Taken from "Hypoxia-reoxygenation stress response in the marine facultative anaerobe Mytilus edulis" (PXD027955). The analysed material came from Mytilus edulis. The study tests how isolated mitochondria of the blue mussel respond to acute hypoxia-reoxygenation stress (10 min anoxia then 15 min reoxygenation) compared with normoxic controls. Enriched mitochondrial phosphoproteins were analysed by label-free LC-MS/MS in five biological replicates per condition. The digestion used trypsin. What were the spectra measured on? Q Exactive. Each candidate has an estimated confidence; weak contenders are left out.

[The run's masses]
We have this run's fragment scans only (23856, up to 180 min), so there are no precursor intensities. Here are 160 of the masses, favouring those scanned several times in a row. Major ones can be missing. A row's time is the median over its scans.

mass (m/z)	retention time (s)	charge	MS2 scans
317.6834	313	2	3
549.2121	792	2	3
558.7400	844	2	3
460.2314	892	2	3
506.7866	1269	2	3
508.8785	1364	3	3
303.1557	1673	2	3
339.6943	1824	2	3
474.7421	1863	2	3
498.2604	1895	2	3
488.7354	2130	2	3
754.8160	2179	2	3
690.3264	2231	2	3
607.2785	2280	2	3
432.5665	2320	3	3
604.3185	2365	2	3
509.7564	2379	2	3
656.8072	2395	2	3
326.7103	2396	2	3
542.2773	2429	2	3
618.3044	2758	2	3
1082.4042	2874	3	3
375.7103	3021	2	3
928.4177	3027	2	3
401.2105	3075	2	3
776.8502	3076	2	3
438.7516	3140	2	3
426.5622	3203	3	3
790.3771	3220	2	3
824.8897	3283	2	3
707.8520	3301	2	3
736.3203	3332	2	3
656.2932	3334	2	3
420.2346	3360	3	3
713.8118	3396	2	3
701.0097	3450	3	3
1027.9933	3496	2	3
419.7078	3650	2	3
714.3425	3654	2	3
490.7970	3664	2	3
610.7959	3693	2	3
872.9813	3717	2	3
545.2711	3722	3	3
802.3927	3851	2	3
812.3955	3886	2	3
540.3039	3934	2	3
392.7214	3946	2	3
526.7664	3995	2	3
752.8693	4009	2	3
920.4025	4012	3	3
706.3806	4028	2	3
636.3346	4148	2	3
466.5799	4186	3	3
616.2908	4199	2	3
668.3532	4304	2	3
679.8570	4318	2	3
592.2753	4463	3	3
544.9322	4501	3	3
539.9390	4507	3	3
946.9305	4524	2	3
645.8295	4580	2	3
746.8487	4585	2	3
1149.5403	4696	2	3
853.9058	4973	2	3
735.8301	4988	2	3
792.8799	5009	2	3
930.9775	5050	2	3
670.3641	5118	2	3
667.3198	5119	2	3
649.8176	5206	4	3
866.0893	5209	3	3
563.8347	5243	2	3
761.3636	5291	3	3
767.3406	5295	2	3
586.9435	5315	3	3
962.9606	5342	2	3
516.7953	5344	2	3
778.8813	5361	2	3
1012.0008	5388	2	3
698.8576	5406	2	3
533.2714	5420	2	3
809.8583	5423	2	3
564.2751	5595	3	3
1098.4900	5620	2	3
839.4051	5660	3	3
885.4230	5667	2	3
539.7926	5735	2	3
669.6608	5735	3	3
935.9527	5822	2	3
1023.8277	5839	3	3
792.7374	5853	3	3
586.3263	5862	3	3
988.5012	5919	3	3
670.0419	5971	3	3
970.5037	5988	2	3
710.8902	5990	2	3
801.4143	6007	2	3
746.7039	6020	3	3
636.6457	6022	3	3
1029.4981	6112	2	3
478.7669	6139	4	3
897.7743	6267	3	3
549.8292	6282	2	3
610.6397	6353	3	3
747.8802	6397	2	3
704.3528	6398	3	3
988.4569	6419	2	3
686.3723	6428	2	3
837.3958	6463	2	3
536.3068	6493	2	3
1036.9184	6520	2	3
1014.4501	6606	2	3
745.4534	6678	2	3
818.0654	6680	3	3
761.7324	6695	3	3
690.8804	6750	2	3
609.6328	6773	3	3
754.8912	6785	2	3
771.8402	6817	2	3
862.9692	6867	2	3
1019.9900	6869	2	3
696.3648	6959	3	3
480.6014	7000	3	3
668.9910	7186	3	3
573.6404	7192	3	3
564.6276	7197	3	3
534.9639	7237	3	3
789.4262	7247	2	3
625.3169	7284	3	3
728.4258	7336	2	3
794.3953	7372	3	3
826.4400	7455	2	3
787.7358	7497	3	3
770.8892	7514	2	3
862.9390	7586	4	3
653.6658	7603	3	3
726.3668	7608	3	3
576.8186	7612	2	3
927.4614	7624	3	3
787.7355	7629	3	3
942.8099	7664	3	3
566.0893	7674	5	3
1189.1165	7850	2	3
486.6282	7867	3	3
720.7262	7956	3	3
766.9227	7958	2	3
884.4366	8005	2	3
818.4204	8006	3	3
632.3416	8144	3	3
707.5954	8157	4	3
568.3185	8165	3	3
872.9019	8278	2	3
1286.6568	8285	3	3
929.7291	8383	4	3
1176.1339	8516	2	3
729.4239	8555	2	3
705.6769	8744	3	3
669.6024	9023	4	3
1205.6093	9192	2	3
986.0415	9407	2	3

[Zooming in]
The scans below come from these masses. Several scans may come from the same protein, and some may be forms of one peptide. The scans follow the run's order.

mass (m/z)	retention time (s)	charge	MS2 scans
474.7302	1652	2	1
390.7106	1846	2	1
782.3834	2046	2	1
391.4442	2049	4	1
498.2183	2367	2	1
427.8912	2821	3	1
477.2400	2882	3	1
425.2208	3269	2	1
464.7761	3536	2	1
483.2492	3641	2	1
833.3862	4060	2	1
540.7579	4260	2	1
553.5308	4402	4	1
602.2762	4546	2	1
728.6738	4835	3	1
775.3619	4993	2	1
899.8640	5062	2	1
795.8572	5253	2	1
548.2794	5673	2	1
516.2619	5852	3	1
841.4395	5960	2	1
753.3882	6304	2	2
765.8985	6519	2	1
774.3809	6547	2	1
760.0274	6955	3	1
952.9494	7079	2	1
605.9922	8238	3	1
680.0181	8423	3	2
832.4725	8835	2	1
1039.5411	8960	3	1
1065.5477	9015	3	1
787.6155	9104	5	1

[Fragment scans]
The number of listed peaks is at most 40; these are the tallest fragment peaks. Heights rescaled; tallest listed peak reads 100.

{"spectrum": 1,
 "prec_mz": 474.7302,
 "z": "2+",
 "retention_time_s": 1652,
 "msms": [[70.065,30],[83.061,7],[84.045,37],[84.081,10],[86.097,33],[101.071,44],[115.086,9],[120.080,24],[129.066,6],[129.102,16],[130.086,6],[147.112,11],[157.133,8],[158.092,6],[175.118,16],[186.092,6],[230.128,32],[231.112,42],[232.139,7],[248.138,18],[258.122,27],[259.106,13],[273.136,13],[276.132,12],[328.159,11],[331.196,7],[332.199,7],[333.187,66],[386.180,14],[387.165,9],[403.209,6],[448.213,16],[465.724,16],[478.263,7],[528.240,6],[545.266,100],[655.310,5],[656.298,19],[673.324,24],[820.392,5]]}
Plausible peptides: {"QFQPDTGR": "99%"}
From: pyruvate carboxylase (MEDL_25754, A0A8S3RTJ0)
Assignments: y1+ at 175.118; y2+ at 232.139; y3+ at 333.187; y4+ at 448.213; y5+ at 545.266; y5++ at 273.136; y6+ at 673.324; y7+ at 820.392; b2+ at 276.132; y1-NH3+ at 158.092; y5-NH3+ at 528.240; y6-H2O+ at 655.310; y6-NH3+ at 656.298; y6-H2O++ at 328.159; b2-H2O+ at 258.122; b2-NH3+ at 259.106; b3-H2O+ at 386.180; b3-NH3+ at 387.165; a1+ at 101.071; a2+ at 248.138; p-H2O++ at 465.724; Imm-P at 70.065; Imm-Q-NH3 at 84.045; Imm-F at 120.080

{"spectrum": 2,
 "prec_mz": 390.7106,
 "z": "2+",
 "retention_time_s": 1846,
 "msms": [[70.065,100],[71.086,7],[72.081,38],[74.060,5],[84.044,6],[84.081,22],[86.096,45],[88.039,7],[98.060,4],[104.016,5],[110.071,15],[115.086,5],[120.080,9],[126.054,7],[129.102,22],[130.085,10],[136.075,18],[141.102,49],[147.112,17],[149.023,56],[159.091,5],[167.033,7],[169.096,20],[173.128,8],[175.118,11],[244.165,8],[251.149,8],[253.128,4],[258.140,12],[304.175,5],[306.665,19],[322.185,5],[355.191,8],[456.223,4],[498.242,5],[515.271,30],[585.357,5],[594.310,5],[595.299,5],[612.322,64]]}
Plausible peptides: {"APPPGWR": "95%"}
From: pyruvate carboxylase (MEDL_25754, A0A8S3RTJ0)
Assignments: y1+ at 175.118; y4+ at 515.271; y4++ at 258.140; y5+ at 612.322; y5++ at 306.665; y6++ at 355.191; b2+ at 169.096; y4-NH3+ at 498.242; y5-NH3+ at 595.299; a2+ at 141.102; Imm-P at 70.065; Imm-W at 159.091

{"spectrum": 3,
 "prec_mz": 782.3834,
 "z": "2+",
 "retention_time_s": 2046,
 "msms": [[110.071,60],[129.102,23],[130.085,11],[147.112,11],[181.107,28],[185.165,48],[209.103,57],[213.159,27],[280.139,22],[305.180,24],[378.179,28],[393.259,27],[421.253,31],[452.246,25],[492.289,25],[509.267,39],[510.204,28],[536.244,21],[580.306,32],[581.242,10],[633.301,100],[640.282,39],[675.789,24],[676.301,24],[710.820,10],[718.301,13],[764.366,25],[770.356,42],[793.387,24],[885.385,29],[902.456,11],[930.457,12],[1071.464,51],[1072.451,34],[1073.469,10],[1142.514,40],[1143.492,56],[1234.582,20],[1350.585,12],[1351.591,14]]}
Plausible peptides: {"VIAHAWDHPSAC(cam)AK selected as M+1": "99%"}
From: pyruvate carboxylase (MEDL_25754, A0A8S3RTJ0)
Assignments: y1+ at 147.112; y3+ at 378.179; y5+ at 536.244; y6+ at 633.301; y7+ at 770.356; y8+ at 885.385; y9+ at 1071.464; y11++ at 640.282; y12+ at 1350.585; b2+ at 213.159; b4+ at 421.253; b5+ at 492.289; b7+ at 793.387; b8+ at 930.457; y1-H2O+ at 129.102; y1-NH3+ at 130.085; a2+ at 185.165; a4+ at 393.259; a8+ at 902.456; int(AH-CO) at 181.107; int(AH) at 209.103; int(AHA) at 280.139; int(HAWD) at 510.204; Imm-H at 110.071; y12+ isotope at 1351.591

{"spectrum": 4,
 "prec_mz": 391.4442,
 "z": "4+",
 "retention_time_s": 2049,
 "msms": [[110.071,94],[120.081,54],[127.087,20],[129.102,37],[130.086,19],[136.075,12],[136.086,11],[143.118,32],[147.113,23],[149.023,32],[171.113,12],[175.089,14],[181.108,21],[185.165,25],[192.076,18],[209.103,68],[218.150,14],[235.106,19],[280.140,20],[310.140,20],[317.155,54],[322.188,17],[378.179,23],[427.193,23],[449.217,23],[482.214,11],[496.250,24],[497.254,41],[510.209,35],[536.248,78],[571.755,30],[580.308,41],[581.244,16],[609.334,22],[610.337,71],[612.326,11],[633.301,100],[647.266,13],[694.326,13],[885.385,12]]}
Plausible peptides: {"VIAHAWDHPSAC(cam)AK": "99%"}
From: pyruvate carboxylase (MEDL_25754, A0A8S3RTJ0)
Assignments: y1+ at 147.113; y2+ at 218.150; y3+ at 378.179; y4+ at 449.217; y5+ at 536.248; y6+ at 633.301; y6++ at 317.155; y8+ at 885.385; y10++ at 571.755; y11+++ at 427.193; y1-H2O+ at 129.102; y1-NH3+ at 130.086; a2+ at 185.165; int(AH-CO) at 181.108; int(AH) at 209.103; int(AHA) at 280.140; int(IAH) at 322.188; int(HAWD) at 510.209; Imm-H at 110.071

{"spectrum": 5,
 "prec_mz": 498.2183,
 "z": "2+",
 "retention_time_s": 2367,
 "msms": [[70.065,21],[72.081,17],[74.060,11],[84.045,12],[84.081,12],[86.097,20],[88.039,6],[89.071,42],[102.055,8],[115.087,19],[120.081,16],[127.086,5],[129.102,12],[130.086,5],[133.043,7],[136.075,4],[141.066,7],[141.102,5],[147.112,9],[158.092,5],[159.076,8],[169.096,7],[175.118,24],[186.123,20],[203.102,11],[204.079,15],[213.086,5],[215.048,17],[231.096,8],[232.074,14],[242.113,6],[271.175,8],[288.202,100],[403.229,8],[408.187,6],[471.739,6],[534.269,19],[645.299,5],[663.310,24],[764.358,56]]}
Plausible peptides: {"AC(cam)TEMDIR": "99%"}
From: pyruvate carboxylase (MEDL_25754, A0A8S3RTJ0)
Assignments: y1+ at 175.118; y2+ at 288.202; y3+ at 403.229; y4+ at 534.269; y5+ at 663.310; y6+ at 764.358; b2+ at 232.074; y1-NH3+ at 158.092; y2-NH3+ at 271.175; y5-H2O+ at 645.299; a2+ at 204.079; int(TE-CO) at 203.102; int(TE-H2O) at 213.086; int(TE) at 231.096; Imm-T at 74.060; Imm-E-H2O at 84.045; Imm-L/I at 86.097; Imm-D at 88.039; Imm-E at 102.055; Imm-C(cam) at 133.043

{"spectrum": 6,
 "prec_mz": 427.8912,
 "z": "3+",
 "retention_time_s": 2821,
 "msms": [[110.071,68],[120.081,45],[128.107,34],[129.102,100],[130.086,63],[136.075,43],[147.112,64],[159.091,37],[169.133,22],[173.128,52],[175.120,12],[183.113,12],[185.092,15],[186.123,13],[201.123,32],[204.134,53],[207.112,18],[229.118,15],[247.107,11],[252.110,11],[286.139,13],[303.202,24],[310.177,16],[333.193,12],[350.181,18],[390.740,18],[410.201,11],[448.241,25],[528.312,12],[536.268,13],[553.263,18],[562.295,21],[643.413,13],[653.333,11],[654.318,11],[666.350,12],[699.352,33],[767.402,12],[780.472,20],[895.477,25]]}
Plausible peptides: {"IGDTPVHSAAWK": "99%"}
From: Osteoclast-stimulating factor 1 (MEDL_43218, A0A8S3TJ56)
Assignments: y1+ at 147.112; y2+ at 333.193; y5+ at 562.295; y6+ at 699.352; y6++ at 350.181; y8+ at 895.477; y8++ at 448.241; b3+ at 286.139; y1-H2O+ at 129.102; y1-NH3+ at 130.086; Imm-H at 110.071; Imm-W at 159.091

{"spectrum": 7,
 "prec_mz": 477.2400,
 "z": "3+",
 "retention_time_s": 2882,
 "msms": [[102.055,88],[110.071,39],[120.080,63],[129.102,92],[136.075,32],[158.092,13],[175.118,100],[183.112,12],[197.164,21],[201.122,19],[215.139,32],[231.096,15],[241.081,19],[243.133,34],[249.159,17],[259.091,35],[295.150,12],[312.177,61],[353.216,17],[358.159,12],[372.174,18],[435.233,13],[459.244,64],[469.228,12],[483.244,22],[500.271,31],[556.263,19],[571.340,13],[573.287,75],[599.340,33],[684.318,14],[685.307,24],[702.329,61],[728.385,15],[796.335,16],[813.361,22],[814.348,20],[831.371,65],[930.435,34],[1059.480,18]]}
Plausible peptides: {"KLEEVEENFHR": "99%"}
From: pyruvate carboxylase (MEDL_25754, A0A8S3RTJ0)
Assignments: y1+ at 175.118; y2+ at 312.177; y3+ at 459.244; y4+ at 573.287; y5+ at 702.329; y6+ at 831.371; y7+ at 930.435; y8+ at 1059.480; b4+ at 500.271; b5+ at 599.340; b6+ at 728.385; y1-NH3+ at 158.092; y2-NH3+ at 295.150; y4-NH3+ at 556.263; y5-H2O+ at 684.318; y5-NH3+ at 685.307; y6-H2O+ at 813.361; y6-NH3+ at 814.348; b3-H2O+ at 353.216; b4-NH3+ at 483.244; a5+ at 571.340; int(LE-CO) at 215.139; int(EE-CO) at 231.096; int(EE-H2O) at 241.081; int(LE) at 243.133; int(EE) at 259.091; int(EEV) at 358.159; int(LEE) at 372.174; Imm-E at 102.055; Imm-H at 110.071; Imm-F at 120.080

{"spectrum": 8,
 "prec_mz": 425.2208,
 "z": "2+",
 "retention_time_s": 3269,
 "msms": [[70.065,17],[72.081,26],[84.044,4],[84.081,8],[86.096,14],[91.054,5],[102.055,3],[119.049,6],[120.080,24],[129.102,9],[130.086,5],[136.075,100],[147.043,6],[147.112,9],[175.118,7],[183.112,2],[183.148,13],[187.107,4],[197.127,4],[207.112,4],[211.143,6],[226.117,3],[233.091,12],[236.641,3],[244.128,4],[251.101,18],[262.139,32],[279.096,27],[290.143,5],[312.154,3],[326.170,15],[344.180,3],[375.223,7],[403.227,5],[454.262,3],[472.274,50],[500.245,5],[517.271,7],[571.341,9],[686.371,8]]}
Plausible peptides: {"YDVPIDK": "99%"}
From: Choline transporter-like protein (MEDL_39731, A0A8S3TC62)
Assignments: y1+ at 147.112; y2+ at 262.139; y3+ at 375.223; y4+ at 472.274; y4++ at 236.641; y5+ at 571.341; y6+ at 686.371; b2+ at 279.096; y1-H2O+ at 129.102; y1-NH3+ at 130.086; y2-H2O+ at 244.128; y4-H2O+ at 454.262; a2+ at 251.101; int(PI-CO) at 183.148; int(VP) at 197.127; int(PI) at 211.143; int(DVP) at 312.154; int(PID) at 326.170; Imm-P at 70.065; Imm-V at 72.081; Imm-K-NH3 at 84.081; Imm-L/I at 86.096; Imm-Y at 136.075

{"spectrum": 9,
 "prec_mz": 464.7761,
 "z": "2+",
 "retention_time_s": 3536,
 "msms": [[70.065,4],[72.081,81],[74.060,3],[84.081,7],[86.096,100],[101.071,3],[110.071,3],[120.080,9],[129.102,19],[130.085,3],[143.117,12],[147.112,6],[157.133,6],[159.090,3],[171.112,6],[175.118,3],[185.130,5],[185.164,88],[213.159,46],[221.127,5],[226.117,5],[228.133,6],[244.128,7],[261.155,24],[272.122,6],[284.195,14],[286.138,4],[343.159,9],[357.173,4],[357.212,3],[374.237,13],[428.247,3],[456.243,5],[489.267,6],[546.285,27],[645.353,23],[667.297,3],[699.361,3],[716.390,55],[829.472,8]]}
Plausible peptides: {"VLAVGDLNK": "99%"}
From: pyruvate carboxylase (MEDL_25754, A0A8S3RTJ0)
Assignments: y1+ at 147.112; y2+ at 261.155; y3+ at 374.237; y4+ at 489.267; y5+ at 546.285; y6+ at 645.353; y7+ at 716.390; y8+ at 829.472; b2+ at 213.159; b3+ at 284.195; y1-H2O+ at 129.102; y1-NH3+ at 130.085; y2-NH3+ at 244.128; y3-NH3+ at 357.212; y7-NH3+ at 699.361; a2+ at 185.164; int(AV-CO) at 143.117; int(LA-CO) at 157.133; int(AV) at 171.112; int(LA) at 185.130; int(LN) at 228.133; int(VGD) at 272.122; int(GDL) at 286.138; int(DLN) at 343.159; Imm-V at 72.081; Imm-K-NH3 at 84.081; Imm-L/I at 86.096

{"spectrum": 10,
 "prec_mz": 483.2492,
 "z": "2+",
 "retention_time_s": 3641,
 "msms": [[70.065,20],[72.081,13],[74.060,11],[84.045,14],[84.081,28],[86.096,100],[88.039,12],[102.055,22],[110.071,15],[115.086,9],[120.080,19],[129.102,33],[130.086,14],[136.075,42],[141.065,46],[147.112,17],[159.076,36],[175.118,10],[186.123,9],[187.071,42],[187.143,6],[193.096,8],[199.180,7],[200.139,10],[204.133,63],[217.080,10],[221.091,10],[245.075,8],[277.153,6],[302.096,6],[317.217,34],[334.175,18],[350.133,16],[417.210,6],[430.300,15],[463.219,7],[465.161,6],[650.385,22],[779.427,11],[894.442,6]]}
Plausible peptides: {"ADEGYLIGK": "99%"}
From: pyruvate carboxylase (MEDL_25754, A0A8S3RTJ0)
Assignments: y1+ at 147.112; y2+ at 204.133; y3+ at 317.217; y4+ at 430.300; y6+ at 650.385; y7+ at 779.427; b2+ at 187.071; y1-H2O+ at 129.102; y1-NH3+ at 130.086; y2-H2O+ at 186.123; a2+ at 159.076; int(GY-CO) at 193.096; int(DE-CO) at 217.080; int(GY) at 221.091; int(DE) at 245.075; int(YL) at 277.153; int(DEG) at 302.096; int(GYL) at 334.175; int(EGY) at 350.133; int(EGYL) at 463.219; int(DEGY) at 465.161; Imm-E-H2O at 84.045; Imm-K-NH3 at 84.081; Imm-L/I at 86.096; Imm-D at 88.039; Imm-E at 102.055; Imm-Y at 136.075

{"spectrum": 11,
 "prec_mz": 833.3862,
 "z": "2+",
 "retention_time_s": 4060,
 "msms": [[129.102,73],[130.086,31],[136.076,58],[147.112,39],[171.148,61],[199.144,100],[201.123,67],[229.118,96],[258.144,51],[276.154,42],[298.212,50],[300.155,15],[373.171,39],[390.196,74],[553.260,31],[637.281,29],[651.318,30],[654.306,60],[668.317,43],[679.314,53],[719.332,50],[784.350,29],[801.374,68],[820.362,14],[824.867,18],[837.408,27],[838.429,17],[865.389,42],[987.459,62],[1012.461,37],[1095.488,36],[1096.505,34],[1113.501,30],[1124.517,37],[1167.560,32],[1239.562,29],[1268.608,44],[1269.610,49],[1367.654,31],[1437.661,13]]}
Plausible peptides: {"VEAQNHWFTYNEK": "99%"}
From: Proteasome subunit alpha type (MEDL_2383, A0A8S3PV36)
Assignments: y1+ at 147.112; y2+ at 276.154; y3+ at 390.196; y4+ at 553.260; y5+ at 654.306; y6+ at 801.374; y7+ at 987.459; y8+ at 1124.517; y11+ at 1437.661; y11++ at 719.332; b2+ at 229.118; b3+ at 300.155; b6+ at 679.314; b7+ at 865.389; b8+ at 1012.461; b9+ at 1113.501; y1-H2O+ at 129.102; y1-NH3+ at 130.086; y2-H2O+ at 258.144; y3-NH3+ at 373.171; y5-NH3+ at 637.281; y6-NH3+ at 784.350; b9-H2O+ at 1095.488; a2+ at 201.123; a6+ at 651.318; p-NH3++ at 824.867; Imm-Y at 136.076

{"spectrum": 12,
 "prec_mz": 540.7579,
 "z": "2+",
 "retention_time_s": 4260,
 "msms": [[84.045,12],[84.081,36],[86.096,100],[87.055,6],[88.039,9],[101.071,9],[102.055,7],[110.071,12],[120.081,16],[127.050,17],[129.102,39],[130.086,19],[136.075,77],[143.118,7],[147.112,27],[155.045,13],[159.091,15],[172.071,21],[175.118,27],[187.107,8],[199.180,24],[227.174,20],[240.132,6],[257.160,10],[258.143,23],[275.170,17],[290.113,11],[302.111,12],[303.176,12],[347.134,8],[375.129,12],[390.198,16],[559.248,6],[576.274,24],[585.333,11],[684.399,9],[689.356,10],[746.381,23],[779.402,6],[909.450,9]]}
Plausible peptides: {"GNYGLWDQK": "98%"}
From: Carboxylic ester hydrolase (MEDL_38489, A0A8S3SUS3)
Assignments: y1+ at 147.112; y2+ at 275.170; y3+ at 390.198; y4+ at 576.274; y5+ at 689.356; y6+ at 746.381; y7+ at 909.450; b2+ at 172.071; y1-H2O+ at 129.102; y1-NH3+ at 130.086; y2-H2O+ at 257.160; y2-NH3+ at 258.143; y4-NH3+ at 559.248; b2-NH3+ at 155.045; b4-NH3+ at 375.129; int(WD) at 302.111; Imm-Q-NH3 at 84.045; Imm-K-NH3 at 84.081; Imm-L/I at 86.096; Imm-N at 87.055; Imm-D at 88.039; Imm-Q at 101.071; Imm-Y at 136.075; Imm-W at 159.091

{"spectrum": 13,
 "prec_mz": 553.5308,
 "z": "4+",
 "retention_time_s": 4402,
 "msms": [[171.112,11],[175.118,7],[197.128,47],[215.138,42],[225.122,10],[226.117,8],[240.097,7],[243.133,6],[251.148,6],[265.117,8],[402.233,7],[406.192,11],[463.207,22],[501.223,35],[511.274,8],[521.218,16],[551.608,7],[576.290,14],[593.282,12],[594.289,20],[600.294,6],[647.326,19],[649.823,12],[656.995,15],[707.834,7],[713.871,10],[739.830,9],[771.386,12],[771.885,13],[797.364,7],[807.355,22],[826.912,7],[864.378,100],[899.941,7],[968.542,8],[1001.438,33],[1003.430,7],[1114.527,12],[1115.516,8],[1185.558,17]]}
Plausible peptides: {"EIGLEQDKIALHGC(cam)AIQC(cam)R": "99%"}
From: pyruvate carboxylase (MEDL_25754, A0A8S3RTJ0)
Assignments: y1+ at 175.118; y3+ at 463.207; y4+ at 576.290; y5+ at 647.326; y6+ at 807.355; y7+ at 864.378; y8+ at 1001.438; y8++ at 501.223; y9+ at 1114.527; y10+ at 1185.558; y10++ at 593.282; y11++ at 649.823; y12++ at 713.871; y13++ at 771.386; y15++ at 899.941; y15+++ at 600.294; y17+++ at 656.995; b2+ at 243.133; b2-H2O+ at 225.122; a2+ at 215.138; int(IG) at 171.112; int(LH) at 251.148; y13++ isotope at 771.885

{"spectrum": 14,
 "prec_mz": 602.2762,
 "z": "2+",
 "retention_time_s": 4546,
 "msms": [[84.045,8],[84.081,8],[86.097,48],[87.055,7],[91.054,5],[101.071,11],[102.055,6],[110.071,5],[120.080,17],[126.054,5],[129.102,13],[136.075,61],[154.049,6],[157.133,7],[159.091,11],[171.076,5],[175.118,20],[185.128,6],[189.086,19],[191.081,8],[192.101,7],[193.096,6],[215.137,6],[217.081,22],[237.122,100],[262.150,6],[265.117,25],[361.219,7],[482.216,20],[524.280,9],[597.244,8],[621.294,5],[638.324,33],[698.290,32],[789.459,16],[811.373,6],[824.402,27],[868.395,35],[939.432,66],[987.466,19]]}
Plausible peptides: {"TYAGITDC(cam)FR": "99%"}
From: SLC25A18_22 (MEDL_10367, A0A8S3QK93)
Assignments: y1+ at 175.118; y3+ at 482.216; y4+ at 597.244; y5+ at 698.290; y6+ at 811.373; y7+ at 868.395; y8+ at 939.432; b2+ at 265.117; a2+ at 237.122; int(IT) at 215.137; Imm-L/I at 86.097; Imm-F at 120.080; Imm-Y at 136.075
Probably mixed in: SEYWNYVSR (2+), giving b2+ at 217.081; y2+ at 262.150; y3+ at 361.219; y4+ at 524.280; y5+ at 638.324; y6+ at 824.402; y7+ at 987.466

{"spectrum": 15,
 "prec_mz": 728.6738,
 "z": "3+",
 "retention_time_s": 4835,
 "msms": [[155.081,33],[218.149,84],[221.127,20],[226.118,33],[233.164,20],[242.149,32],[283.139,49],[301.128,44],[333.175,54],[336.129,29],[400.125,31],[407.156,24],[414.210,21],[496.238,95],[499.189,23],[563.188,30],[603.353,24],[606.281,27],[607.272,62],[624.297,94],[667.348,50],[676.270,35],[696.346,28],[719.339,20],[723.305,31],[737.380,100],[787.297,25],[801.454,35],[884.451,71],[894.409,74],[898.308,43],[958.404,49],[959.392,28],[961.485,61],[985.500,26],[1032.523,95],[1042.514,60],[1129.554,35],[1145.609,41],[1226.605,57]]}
Plausible peptides: {"GPQLYHM(ox)DPSGTFIQYDAK": "99%"}
From: Proteasome subunit alpha type (MEDL_2383, A0A8S3PV36)
Assignments: y2+ at 218.149; y3+ at 333.175; y4+ at 496.238; y5+ at 624.297; y6+ at 737.380; y7+ at 884.451; y8+ at 985.500; y9+ at 1042.514; y10+ at 1129.554; y11+ at 1226.605; b2+ at 155.081; b3+ at 283.139; b6+ at 696.346; b8+ at 958.404; y5-H2O+ at 606.281; y5-NH3+ at 607.272; b8-CH4SO+ at 894.409; int(PQ) at 226.118; int(QL) at 242.149; int(YH) at 301.128; int(HM(ox)D) at 400.125; int(QYD) at 407.156; int(LYH) at 414.210; int(YHM(ox)D) at 563.188

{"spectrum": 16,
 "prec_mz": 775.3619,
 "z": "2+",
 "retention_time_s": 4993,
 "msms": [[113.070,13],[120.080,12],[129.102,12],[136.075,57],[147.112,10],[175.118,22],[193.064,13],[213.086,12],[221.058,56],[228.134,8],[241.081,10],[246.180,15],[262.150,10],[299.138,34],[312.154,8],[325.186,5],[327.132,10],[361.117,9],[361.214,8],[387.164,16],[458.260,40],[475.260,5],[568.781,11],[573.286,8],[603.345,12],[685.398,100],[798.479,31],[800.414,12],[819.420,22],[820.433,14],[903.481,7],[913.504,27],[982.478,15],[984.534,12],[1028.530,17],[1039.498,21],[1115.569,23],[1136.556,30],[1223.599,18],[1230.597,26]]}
Plausible peptides: {"YYSPGYSESLLDR": "99%"}
From: Sperm-associated antigen 6 (MEDL_45220, A0A8S3TQ98)
Assignments: y1+ at 175.118; y5+ at 603.345; y7+ at 819.420; y8+ at 982.478; y9+ at 1039.498; y10+ at 1136.556; y10++ at 568.781; b2+ at 327.132; a2+ at 299.138; Imm-Y at 136.075

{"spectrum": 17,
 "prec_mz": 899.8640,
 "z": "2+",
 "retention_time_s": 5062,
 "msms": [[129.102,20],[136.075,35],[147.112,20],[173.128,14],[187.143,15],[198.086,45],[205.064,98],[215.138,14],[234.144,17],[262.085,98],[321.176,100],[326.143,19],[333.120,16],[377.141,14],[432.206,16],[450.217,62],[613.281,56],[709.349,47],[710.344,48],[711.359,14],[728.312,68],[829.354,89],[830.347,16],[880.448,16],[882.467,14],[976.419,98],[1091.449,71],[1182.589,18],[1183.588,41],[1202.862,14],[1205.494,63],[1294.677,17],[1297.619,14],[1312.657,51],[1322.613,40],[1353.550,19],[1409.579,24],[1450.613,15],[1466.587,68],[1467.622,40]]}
Plausible peptides: {"M(ox)GGAGGFNDFTDYESSK": "99%"}
From: DNAJA3 (MEDL_4675, A0A8S3PYN7)
Assignments: y1+ at 147.112; y2+ at 234.144; y3+ at 321.176; y4+ at 450.217; y5+ at 613.281; y6+ at 728.312; y7+ at 829.354; y8+ at 976.419; y9+ at 1091.449; y10+ at 1205.494; y12+ at 1409.579; y13+ at 1466.587; b2+ at 205.064; b3+ at 262.085; b4+ at 333.120; y1-H2O+ at 129.102; y4-H2O+ at 432.206; b3-CH4SO+ at 198.086; b5-CH4SO+ at 326.143; int(FND) at 377.141; Imm-Y at 136.075

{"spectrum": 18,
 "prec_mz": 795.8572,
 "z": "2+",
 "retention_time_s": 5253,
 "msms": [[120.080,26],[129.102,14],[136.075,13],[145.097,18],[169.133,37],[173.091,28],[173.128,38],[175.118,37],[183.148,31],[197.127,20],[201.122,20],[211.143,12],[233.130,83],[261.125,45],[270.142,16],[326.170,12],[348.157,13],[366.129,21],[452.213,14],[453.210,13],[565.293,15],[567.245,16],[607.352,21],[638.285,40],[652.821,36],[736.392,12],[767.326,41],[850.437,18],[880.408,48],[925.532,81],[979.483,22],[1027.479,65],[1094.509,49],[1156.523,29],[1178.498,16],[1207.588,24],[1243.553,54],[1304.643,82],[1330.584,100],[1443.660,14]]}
Plausible peptides: {"M(ox)LSSEFLEANYDR": "99%"}
From: CAB39 (MEDL_61251, A0A8S3UV17)
Assignments: y1+ at 175.118; y3+ at 453.210; y4+ at 567.245; y5+ at 638.285; y6+ at 767.326; y7+ at 880.408; y8+ at 1027.479; y9+ at 1156.523; y10+ at 1243.553; y11+ at 1330.584; y12+ at 1443.660; b2+ at 261.125; b3+ at 348.157; b2-CH4SO+ at 197.127; a2+ at 233.130; int(LS-CO) at 173.128; int(LS) at 201.122; Imm-F at 120.080; Imm-Y at 136.075
Probably mixed in: TAIPLDENEGIYVR (2+), giving b2+ at 173.091; y5+ at 607.352; y6+ at 736.392; y7+ at 850.437; y8+ at 979.483; y9+ at 1094.509; y10+ at 1207.588; y11+ at 1304.643

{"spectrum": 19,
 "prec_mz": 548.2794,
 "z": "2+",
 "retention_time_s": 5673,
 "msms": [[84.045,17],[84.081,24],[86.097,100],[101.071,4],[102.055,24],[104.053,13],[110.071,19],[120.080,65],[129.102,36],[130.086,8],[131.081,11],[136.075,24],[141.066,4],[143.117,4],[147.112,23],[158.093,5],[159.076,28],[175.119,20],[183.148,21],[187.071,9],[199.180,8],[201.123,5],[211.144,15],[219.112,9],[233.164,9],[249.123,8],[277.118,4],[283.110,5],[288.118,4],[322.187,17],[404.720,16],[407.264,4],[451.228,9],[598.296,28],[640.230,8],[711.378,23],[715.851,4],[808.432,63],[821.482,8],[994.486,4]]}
Plausible peptides: {"TGEPLFEFR": "99%"}
From: Carboxylic ester hydrolase (MEDL_38489, A0A8S3SUS3)
Assignments: y1+ at 175.119; y2+ at 322.187; y3+ at 451.228; y4+ at 598.296; y5+ at 711.378; y6+ at 808.432; y6++ at 404.720; y8+ at 994.486; b2+ at 159.076; b3+ at 288.118; y1-NH3+ at 158.093; b2-H2O+ at 141.066; a2+ at 131.081; int(PL-CO) at 183.148; int(GE) at 187.071; int(PL) at 211.144; int(FE-CO) at 249.123; int(FE) at 277.118; Imm-E-H2O at 84.045; Imm-L/I at 86.097; Imm-E at 102.055; Imm-F at 120.080

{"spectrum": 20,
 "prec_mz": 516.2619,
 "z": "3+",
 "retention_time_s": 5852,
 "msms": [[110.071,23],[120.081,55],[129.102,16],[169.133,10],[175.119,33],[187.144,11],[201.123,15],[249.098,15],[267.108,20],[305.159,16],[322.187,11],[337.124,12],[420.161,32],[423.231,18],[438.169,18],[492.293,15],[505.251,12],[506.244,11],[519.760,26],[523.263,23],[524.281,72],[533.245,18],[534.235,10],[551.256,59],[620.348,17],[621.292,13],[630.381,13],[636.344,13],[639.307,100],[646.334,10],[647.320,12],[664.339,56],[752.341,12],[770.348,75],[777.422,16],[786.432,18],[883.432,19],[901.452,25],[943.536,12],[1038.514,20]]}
Plausible peptides: {"EHNGLLLMDTTFR": "99%"}
From: pyruvate carboxylase (MEDL_25754, A0A8S3RTJ0)
Assignments: y1+ at 175.119; y2+ at 322.187; y3+ at 423.231; y4+ at 524.281; y5+ at 639.307; y6+ at 770.348; y7+ at 883.432; b2+ at 267.108; b4+ at 438.169; b5+ at 551.256; b6+ at 664.339; b7+ at 777.422; y2-NH3+ at 305.159; y5-H2O+ at 621.292; y6-H2O+ at 752.341; b2-H2O+ at 249.098; b4-H2O+ at 420.161; b5-H2O+ at 533.245; b6-H2O+ at 646.334; a5+ at 523.263; a6+ at 636.344; Imm-H at 110.071; Imm-F at 120.081

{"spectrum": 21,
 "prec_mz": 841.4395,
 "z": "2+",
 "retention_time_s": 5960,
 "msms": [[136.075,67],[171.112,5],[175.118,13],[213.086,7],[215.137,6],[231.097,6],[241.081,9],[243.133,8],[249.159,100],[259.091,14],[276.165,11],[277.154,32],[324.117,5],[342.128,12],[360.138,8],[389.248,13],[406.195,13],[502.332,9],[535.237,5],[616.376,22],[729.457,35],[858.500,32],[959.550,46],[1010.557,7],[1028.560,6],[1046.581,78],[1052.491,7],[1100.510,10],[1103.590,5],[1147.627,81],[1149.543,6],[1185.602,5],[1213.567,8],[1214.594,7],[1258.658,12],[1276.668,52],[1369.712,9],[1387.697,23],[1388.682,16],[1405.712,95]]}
Plausible peptides: {"YIEETSTELNLLTR": "99%"}
From: Choline transporter-like protein (MEDL_39731, A0A8S3TC62)
Assignments: y1+ at 175.118; y2+ at 276.165; y3+ at 389.248; y4+ at 502.332; y5+ at 616.376; y6+ at 729.457; y7+ at 858.500; y8+ at 959.550; y9+ at 1046.581; y10+ at 1147.627; y11+ at 1276.668; y12+ at 1405.712; b2+ at 277.154; b3+ at 406.195; b4+ at 535.237; y9-H2O+ at 1028.560; y11-H2O+ at 1258.658; y12-H2O+ at 1387.697; b12-H2O+ at 1388.682; a2+ at 249.159; int(ET-H2O) at 213.086; int(LT) at 215.137; int(ET) at 231.097; int(EE-H2O) at 241.081; int(IE) at 243.133; int(EE) at 259.091; int(EET-H2O) at 342.128; int(EET) at 360.138; Imm-Y at 136.075

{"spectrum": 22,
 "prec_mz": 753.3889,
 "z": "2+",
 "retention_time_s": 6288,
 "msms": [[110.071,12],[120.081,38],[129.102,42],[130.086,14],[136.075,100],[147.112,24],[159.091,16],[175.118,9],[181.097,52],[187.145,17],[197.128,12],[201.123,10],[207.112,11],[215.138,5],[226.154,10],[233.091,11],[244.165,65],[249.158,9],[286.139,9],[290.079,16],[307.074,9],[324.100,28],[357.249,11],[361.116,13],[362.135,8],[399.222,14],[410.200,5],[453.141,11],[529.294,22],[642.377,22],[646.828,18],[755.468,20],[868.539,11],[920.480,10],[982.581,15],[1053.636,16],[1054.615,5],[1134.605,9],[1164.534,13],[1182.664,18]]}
Plausible peptides: {"YC(cam)EANLLLGDIPK": "99%"}
From: pyruvate carboxylase (MEDL_25754, A0A8S3RTJ0)
Assignments: y1+ at 147.112; y2+ at 244.165; y3+ at 357.249; y5+ at 529.294; y6+ at 642.377; y7+ at 755.468; y8+ at 868.539; y9+ at 982.581; y10+ at 1053.636; y11+ at 1182.664; b2+ at 324.100; b3+ at 453.141; y1-H2O+ at 129.102; y1-NH3+ at 130.086; y2-H2O+ at 226.154; int(LGD) at 286.139; int(C(cam)E) at 290.079; int(C(cam)EA) at 361.116; int(LLGD) at 399.222; Imm-Y at 136.075

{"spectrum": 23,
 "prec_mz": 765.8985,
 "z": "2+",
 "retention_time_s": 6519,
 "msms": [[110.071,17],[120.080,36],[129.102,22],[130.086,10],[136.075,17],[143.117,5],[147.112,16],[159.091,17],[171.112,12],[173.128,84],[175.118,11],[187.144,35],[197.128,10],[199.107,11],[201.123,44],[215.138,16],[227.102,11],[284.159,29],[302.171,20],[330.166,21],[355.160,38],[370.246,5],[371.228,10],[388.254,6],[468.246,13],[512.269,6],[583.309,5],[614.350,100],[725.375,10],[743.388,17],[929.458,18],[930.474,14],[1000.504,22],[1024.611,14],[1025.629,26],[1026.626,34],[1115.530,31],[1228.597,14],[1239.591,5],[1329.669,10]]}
Plausible peptides: unknown

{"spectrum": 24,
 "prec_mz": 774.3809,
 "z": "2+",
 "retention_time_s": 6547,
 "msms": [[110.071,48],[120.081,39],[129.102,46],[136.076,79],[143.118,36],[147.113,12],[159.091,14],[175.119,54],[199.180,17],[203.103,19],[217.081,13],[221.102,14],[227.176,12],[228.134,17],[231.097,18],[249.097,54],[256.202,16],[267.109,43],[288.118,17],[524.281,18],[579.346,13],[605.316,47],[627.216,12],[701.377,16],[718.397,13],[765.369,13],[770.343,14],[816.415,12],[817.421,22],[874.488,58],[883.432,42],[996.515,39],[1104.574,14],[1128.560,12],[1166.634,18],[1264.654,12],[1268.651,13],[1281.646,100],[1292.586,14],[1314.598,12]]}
Relative to scan 20, the neutral mass is about 0.98 Da heavier. The peaks in common include scan 20's b2+, y1+, y4+, y6+ and y7+.
Plausible peptides: {"EHN(deam)GLLLMDTTFR": "90%"}
From: pyruvate carboxylase (MEDL_25754, A0A8S3RTJ0)
Assignments: y1+ at 175.119; y4+ at 524.281; y6+ at 770.343; y7+ at 883.432; y8+ at 996.515; y11+ at 1281.646; b2+ at 267.109; b2-H2O+ at 249.097; p-H2O++ at 765.369; int(LL-CO) at 199.180; int(TT) at 203.103; int(DT) at 217.081; int(LL) at 227.176; Imm-H at 110.071; Imm-F at 120.081

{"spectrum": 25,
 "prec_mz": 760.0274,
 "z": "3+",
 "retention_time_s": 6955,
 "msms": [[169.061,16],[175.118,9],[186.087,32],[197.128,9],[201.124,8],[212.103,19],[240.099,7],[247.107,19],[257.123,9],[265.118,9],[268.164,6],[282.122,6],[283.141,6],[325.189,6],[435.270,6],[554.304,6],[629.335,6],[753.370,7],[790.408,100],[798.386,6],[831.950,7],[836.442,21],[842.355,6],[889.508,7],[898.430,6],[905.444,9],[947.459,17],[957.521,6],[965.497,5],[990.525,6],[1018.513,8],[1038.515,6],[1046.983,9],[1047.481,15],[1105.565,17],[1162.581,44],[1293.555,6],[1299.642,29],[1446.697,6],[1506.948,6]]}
Plausible peptides: {"GQAQGFENFHGSIDPEELFR": "90%"}
From: DNAJA3 (MEDL_4675, A0A8S3PYN7)
Assignments: y1+ at 175.118; y3+ at 435.270; y6+ at 790.408; y7+ at 905.444; y8+ at 1018.513; y9+ at 1105.565; y10+ at 1162.581; y11+ at 1299.642; y12+ at 1446.697; y16++ at 947.459; y18++ at 1046.983; b2+ at 186.087; b3+ at 257.123; b2-NH3+ at 169.061; b3-NH3+ at 240.099; int(SI) at 201.124; y18++ isotope at 1047.481

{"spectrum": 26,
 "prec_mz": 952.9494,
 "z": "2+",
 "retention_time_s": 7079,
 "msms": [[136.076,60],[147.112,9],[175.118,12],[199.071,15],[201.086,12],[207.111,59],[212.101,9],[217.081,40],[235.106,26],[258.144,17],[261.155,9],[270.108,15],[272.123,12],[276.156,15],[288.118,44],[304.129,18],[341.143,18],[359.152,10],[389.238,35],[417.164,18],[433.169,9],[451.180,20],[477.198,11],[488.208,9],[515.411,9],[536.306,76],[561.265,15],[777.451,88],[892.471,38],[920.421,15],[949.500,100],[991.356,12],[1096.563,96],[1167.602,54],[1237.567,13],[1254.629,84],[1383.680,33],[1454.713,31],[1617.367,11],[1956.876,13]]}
Plausible peptides: {"AYSEAESAFGN(deam)GALFLEK": "99%"}
From: pyruvate carboxylase (MEDL_25754, A0A8S3RTJ0)
Assignments: y1+ at 147.112; y2+ at 276.156; y3+ at 389.238; y4+ at 536.306; y7+ at 777.451; y8+ at 892.471; y9+ at 949.500; y10+ at 1096.563; y11+ at 1167.602; y12+ at 1254.629; y13+ at 1383.680; y14+ at 1454.713; b2+ at 235.106; b4+ at 451.180; y2-H2O+ at 258.144; b3-H2O+ at 304.129; b4-H2O+ at 433.169; a2+ at 207.111; int(SE-H2O) at 199.071; int(EA) at 201.086; int(SE) at 217.081; int(SEA-H2O) at 270.108; int(SEA) at 288.118; int(AESA) at 359.152; Imm-Y at 136.076

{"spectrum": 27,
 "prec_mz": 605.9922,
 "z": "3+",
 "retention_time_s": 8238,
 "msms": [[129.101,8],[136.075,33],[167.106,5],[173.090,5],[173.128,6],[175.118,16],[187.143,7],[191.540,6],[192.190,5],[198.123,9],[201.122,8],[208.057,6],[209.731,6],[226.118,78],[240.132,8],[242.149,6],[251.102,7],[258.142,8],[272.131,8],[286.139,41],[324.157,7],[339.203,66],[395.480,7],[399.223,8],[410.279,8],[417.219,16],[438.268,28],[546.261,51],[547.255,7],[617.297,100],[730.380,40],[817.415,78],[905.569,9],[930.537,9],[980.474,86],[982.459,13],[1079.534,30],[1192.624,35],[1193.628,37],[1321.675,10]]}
Plausible peptides: {"GDILPQLVYSLAEQNR": "99%"}
From: Sperm-associated antigen 6 (MEDL_45220, A0A8S3TQ98)
Assignments: y1+ at 175.118; y3+ at 417.219; y4+ at 546.261; y5+ at 617.297; y6+ at 730.380; y7+ at 817.415; y8+ at 980.474; y9+ at 1079.534; y10+ at 1192.624; b3+ at 286.139; b4+ at 399.223; y2-NH3+ at 272.131; a3+ at 258.142; int(SL-CO) at 173.128; int(PQ-CO) at 198.123; int(SL) at 201.122; int(PQ) at 226.118; int(QL) at 242.149; int(YS) at 251.102; int(LPQ) at 339.203; int(PQLV) at 438.268; Imm-Y at 136.075; y10+ isotope at 1193.628

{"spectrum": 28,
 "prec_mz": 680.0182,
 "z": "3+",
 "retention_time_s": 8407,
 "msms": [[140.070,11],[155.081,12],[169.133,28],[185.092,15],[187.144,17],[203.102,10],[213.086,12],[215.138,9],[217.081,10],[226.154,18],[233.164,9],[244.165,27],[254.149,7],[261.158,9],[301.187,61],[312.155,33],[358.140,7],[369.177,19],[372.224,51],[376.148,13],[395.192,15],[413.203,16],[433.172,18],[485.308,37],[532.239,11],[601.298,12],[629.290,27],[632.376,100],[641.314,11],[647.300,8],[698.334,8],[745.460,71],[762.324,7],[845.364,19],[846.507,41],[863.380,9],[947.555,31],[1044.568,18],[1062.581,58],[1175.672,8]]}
Plausible peptides: {"ETYGPVDTLDTTLFLAGPK": "99%"}
From: pyruvate carboxylase (MEDL_25754, A0A8S3RTJ0)
Assignments: y2+ at 244.165; y3+ at 301.187; y4+ at 372.224; y5+ at 485.308; y6+ at 632.376; y7+ at 745.460; y8+ at 846.507; y9+ at 947.555; y10+ at 1062.581; y11+ at 1175.672; b6+ at 647.300; b7+ at 762.324; b8+ at 863.380; y2-H2O+ at 226.154; y10-H2O+ at 1044.568; b2-H2O+ at 213.086; b3-H2O+ at 376.148; b4-H2O+ at 433.172; b6-H2O+ at 629.290; b8-H2O+ at 845.364; a2+ at 203.102; int(GP) at 155.081; int(TL-CO) at 187.144; int(TL) at 215.138; int(DT) at 217.081; int(LF-CO) at 233.164; int(GPV) at 254.149; int(LF) at 261.158; int(PVD) at 312.155; int(GPVD) at 369.177; int(PVDT) at 413.203; int(PVDTLD) at 641.314

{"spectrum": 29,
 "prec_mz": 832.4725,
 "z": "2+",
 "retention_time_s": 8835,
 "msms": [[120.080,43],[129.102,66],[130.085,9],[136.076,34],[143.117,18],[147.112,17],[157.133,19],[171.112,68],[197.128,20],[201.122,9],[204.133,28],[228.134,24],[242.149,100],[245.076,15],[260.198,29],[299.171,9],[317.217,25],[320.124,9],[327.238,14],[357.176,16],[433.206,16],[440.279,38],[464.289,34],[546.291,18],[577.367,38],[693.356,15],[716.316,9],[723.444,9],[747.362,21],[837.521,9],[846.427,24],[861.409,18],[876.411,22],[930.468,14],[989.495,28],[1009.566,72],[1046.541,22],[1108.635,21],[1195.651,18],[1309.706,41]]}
Plausible peptides: {"VAAINSVGDFILFLGK": "99%"}
From: Choline transporter-like protein (MEDL_39731, A0A8S3TC62)
Assignments: y1+ at 147.112; y2+ at 204.133; y3+ at 317.217; y4+ at 464.289; y5+ at 577.367; y7+ at 837.521; y9+ at 1009.566; y10+ at 1108.635; y12+ at 1309.706; b2+ at 171.112; b3+ at 242.149; y1-H2O+ at 129.102; y1-NH3+ at 130.085; a2+ at 143.117; int(IN) at 228.134; int(AIN) at 299.171; int(GDF) at 320.124; int(GDFI) at 433.206; Imm-F at 120.080

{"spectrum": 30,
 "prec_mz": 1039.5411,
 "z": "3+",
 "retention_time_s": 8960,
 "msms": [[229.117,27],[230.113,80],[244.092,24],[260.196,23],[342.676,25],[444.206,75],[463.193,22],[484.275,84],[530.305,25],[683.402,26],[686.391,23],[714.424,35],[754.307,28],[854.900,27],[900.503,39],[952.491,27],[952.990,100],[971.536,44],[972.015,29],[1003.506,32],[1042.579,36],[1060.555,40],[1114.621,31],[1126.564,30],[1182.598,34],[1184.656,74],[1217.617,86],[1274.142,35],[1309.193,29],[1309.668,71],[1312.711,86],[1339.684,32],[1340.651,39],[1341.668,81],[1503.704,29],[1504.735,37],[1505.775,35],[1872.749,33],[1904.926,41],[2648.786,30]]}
Plausible peptides: none found

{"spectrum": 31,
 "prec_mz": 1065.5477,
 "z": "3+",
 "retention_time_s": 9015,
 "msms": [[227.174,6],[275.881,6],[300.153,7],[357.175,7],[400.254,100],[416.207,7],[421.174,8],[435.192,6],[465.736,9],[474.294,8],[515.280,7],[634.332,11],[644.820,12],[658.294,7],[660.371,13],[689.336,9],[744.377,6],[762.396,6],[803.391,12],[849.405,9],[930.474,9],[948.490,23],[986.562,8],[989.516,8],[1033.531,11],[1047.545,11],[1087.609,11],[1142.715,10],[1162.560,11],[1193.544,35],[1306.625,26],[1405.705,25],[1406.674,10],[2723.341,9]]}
Plausible peptides: {"HSPQLAQSVVDSGALDALVIC(cam)LEEFDPGVK": "90%"}
From: Sperm-associated antigen 6 (MEDL_45220, A0A8S3TQ98)
Assignments: y4+ at 400.254; y5+ at 515.280; y9+ at 1033.531; y10+ at 1193.544; y12+ at 1405.705; b6+ at 634.332; b7+ at 762.396; b8+ at 849.405; b9+ at 948.490; b10+ at 1047.545; b11+ at 1162.560; b13+ at 1306.625; b14++ at 689.336; b16++ at 803.391; b7-H2O+ at 744.377; b8-H2O++ at 416.207; b9-H2O+ at 930.474; b9-H2O++ at 465.736; b13-H2O++ at 644.820; int(ALD) at 300.153; int(GALD) at 357.175

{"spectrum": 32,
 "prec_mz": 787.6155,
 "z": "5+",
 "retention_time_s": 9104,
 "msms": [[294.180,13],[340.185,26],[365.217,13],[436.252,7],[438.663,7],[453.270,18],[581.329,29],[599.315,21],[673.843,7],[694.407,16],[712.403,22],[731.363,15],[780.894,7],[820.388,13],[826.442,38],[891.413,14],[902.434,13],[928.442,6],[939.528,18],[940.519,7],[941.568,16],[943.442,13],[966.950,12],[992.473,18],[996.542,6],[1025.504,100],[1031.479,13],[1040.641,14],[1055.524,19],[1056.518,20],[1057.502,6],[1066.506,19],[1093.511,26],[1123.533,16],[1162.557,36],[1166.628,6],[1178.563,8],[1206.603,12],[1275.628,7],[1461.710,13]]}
Plausible peptides: {"GLPPVAAYLNIPEIIQIAQENEVDAIHPGYGFLSER": "90%"}
From: pyruvate carboxylase (MEDL_25754, A0A8S3RTJ0)
Assignments: y8+ at 928.442; y9+ at 1025.504; y10+ at 1162.557; y11+ at 1275.628; y12++ at 673.843; y13+ at 1461.710; y13++ at 731.363; y14++ at 780.894; y16++ at 902.434; y17++ at 966.950; y19++ at 1066.506; b4+ at 365.217; b10+ at 996.542; y19-H2O++ at 1057.502; y21-NH3++ at 1178.563; int(PPV) at 294.180; int(IPE) at 340.185; int(PPVAA) at 436.252; int(IPEI) at 453.270; int(PEIIQ) at 581.329; int(PPVAAY) at 599.315; int(PEIIQI) at 694.407

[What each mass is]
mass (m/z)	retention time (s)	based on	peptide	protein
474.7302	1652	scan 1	QFQPDTGR	pyruvate carboxylase (A0A8S3RTJ0)
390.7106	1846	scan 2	APPPGWR	pyruvate carboxylase (A0A8S3RTJ0)
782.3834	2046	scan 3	VIAHAWDHPSAC(cam)AK selected as M+1	pyruvate carboxylase (A0A8S3RTJ0)
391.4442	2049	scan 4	VIAHAWDHPSAC(cam)AK	pyruvate carboxylase (A0A8S3RTJ0)
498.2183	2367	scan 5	AC(cam)TEMDIR	pyruvate carboxylase (A0A8S3RTJ0)
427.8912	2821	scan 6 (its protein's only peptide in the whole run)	IGDTPVHSAAWK	Osteoclast-stimulating factor 1 (A0A8S3TJ56) (rests on one peptide)
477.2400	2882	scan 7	KLEEVEENFHR	pyruvate carboxylase (A0A8S3RTJ0)
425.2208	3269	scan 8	YDVPIDK	Choline transporter-like protein (A0A8S3TC62)
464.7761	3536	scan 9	VLAVGDLNK	pyruvate carboxylase (A0A8S3RTJ0)
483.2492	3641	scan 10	ADEGYLIGK	pyruvate carboxylase (A0A8S3RTJ0)
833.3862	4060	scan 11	VEAQNHWFTYNEK	Proteasome subunit alpha type (A0A8S3PV36)
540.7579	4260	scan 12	GNYGLWDQK	Carboxylic ester hydrolase (A0A8S3SUS3)
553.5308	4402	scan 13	EIGLEQDKIALHGC(cam)AIQC(cam)R	pyruvate carboxylase (A0A8S3RTJ0)
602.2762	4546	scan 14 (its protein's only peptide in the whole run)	TYAGITDC(cam)FR	SLC25A18_22 (A0A8S3QK93) (rests on one peptide)
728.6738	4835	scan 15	GPQLYHM(ox)DPSGTFIQYDAK	Proteasome subunit alpha type (A0A8S3PV36)
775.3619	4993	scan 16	YYSPGYSESLLDR	Sperm-associated antigen 6 (A0A8S3TQ98)
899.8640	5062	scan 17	M(ox)GGAGGFNDFTDYESSK	DNAJA3 (A0A8S3PYN7)
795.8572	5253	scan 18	M(ox)LSSEFLEANYDR	CAB39 (A0A8S3UV17)
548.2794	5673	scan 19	TGEPLFEFR	Carboxylic ester hydrolase (A0A8S3SUS3)
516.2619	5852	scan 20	EHNGLLLMDTTFR	pyruvate carboxylase (A0A8S3RTJ0)
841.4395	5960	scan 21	YIEETSTELNLLTR	Choline transporter-like protein (A0A8S3TC62)
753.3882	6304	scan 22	YC(cam)EANLLLGDIPK	pyruvate carboxylase (A0A8S3RTJ0)
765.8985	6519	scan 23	unknown	-
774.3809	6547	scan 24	EHN(deam)GLLLMDTTFR	pyruvate carboxylase (A0A8S3RTJ0)
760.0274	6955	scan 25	GQAQGFENFHGSIDPEELFR	DNAJA3 (A0A8S3PYN7)
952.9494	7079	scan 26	AYSEAESAFGN(deam)GALFLEK	pyruvate carboxylase (A0A8S3RTJ0)
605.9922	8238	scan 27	GDILPQLVYSLAEQNR	Sperm-associated antigen 6 (A0A8S3TQ98)
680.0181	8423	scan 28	ETYGPVDTLDTTLFLAGPK	pyruvate carboxylase (A0A8S3RTJ0)
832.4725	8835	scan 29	VAAINSVGDFILFLGK	Choline transporter-like protein (A0A8S3TC62)
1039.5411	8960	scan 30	unknown	-
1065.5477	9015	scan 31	HSPQLAQSVVDSGALDALVIC(cam)LEEFDPGVK	Sperm-associated antigen 6 (A0A8S3TQ98)
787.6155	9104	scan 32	GLPPVAAYLNIPEIIQIAQENEVDAIHPGYGFLSER	pyruvate carboxylase (A0A8S3RTJ0)

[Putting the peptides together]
- Scans 1, 2, 3, 4, 5, 7, 9, 10, 13, 20, 22, 24, 26, 28 and 32: 13 peptides of pyruvate carboxylase (MEDL_25754, A0A8S3RTJ0). These scans cover residues 70-77, 95-139, 224-252, 374-392, 401-408, 444-457, 581-587, 604-616, 949-961, 1080-1098 and 1117-1125 of its 1237 residues.
- Scans 8, 21 and 29: 3 peptides of Choline transporter-like protein (MEDL_39731, A0A8S3TC62). These scans cover residues 141-147, 525-540 and 629-642 of its 654 residues.
- Scans 11 and 15: 2 peptides of Proteasome subunit alpha type (MEDL_2383, A0A8S3PV36). These scans cover residues 78-90 and 134-152 of its 225 residues.
- Scans 12 and 19: 2 peptides of Carboxylic ester hydrolase (MEDL_38489, A0A8S3SUS3). These scans cover residues 45-53 and 164-172 of its 560 residues.
- Scans 16, 27 and 31: 3 peptides of Sperm-associated antigen 6 (MEDL_45220, A0A8S3TQ98). These scans cover residues 82-97, 113-142 and 488-500 of its 507 residues.
- Scans 17 and 25: 2 peptides of DNAJA3 (MEDL_4675, A0A8S3PYN7). These scans cover residues 161-180 and 190-206 of its 534 residues.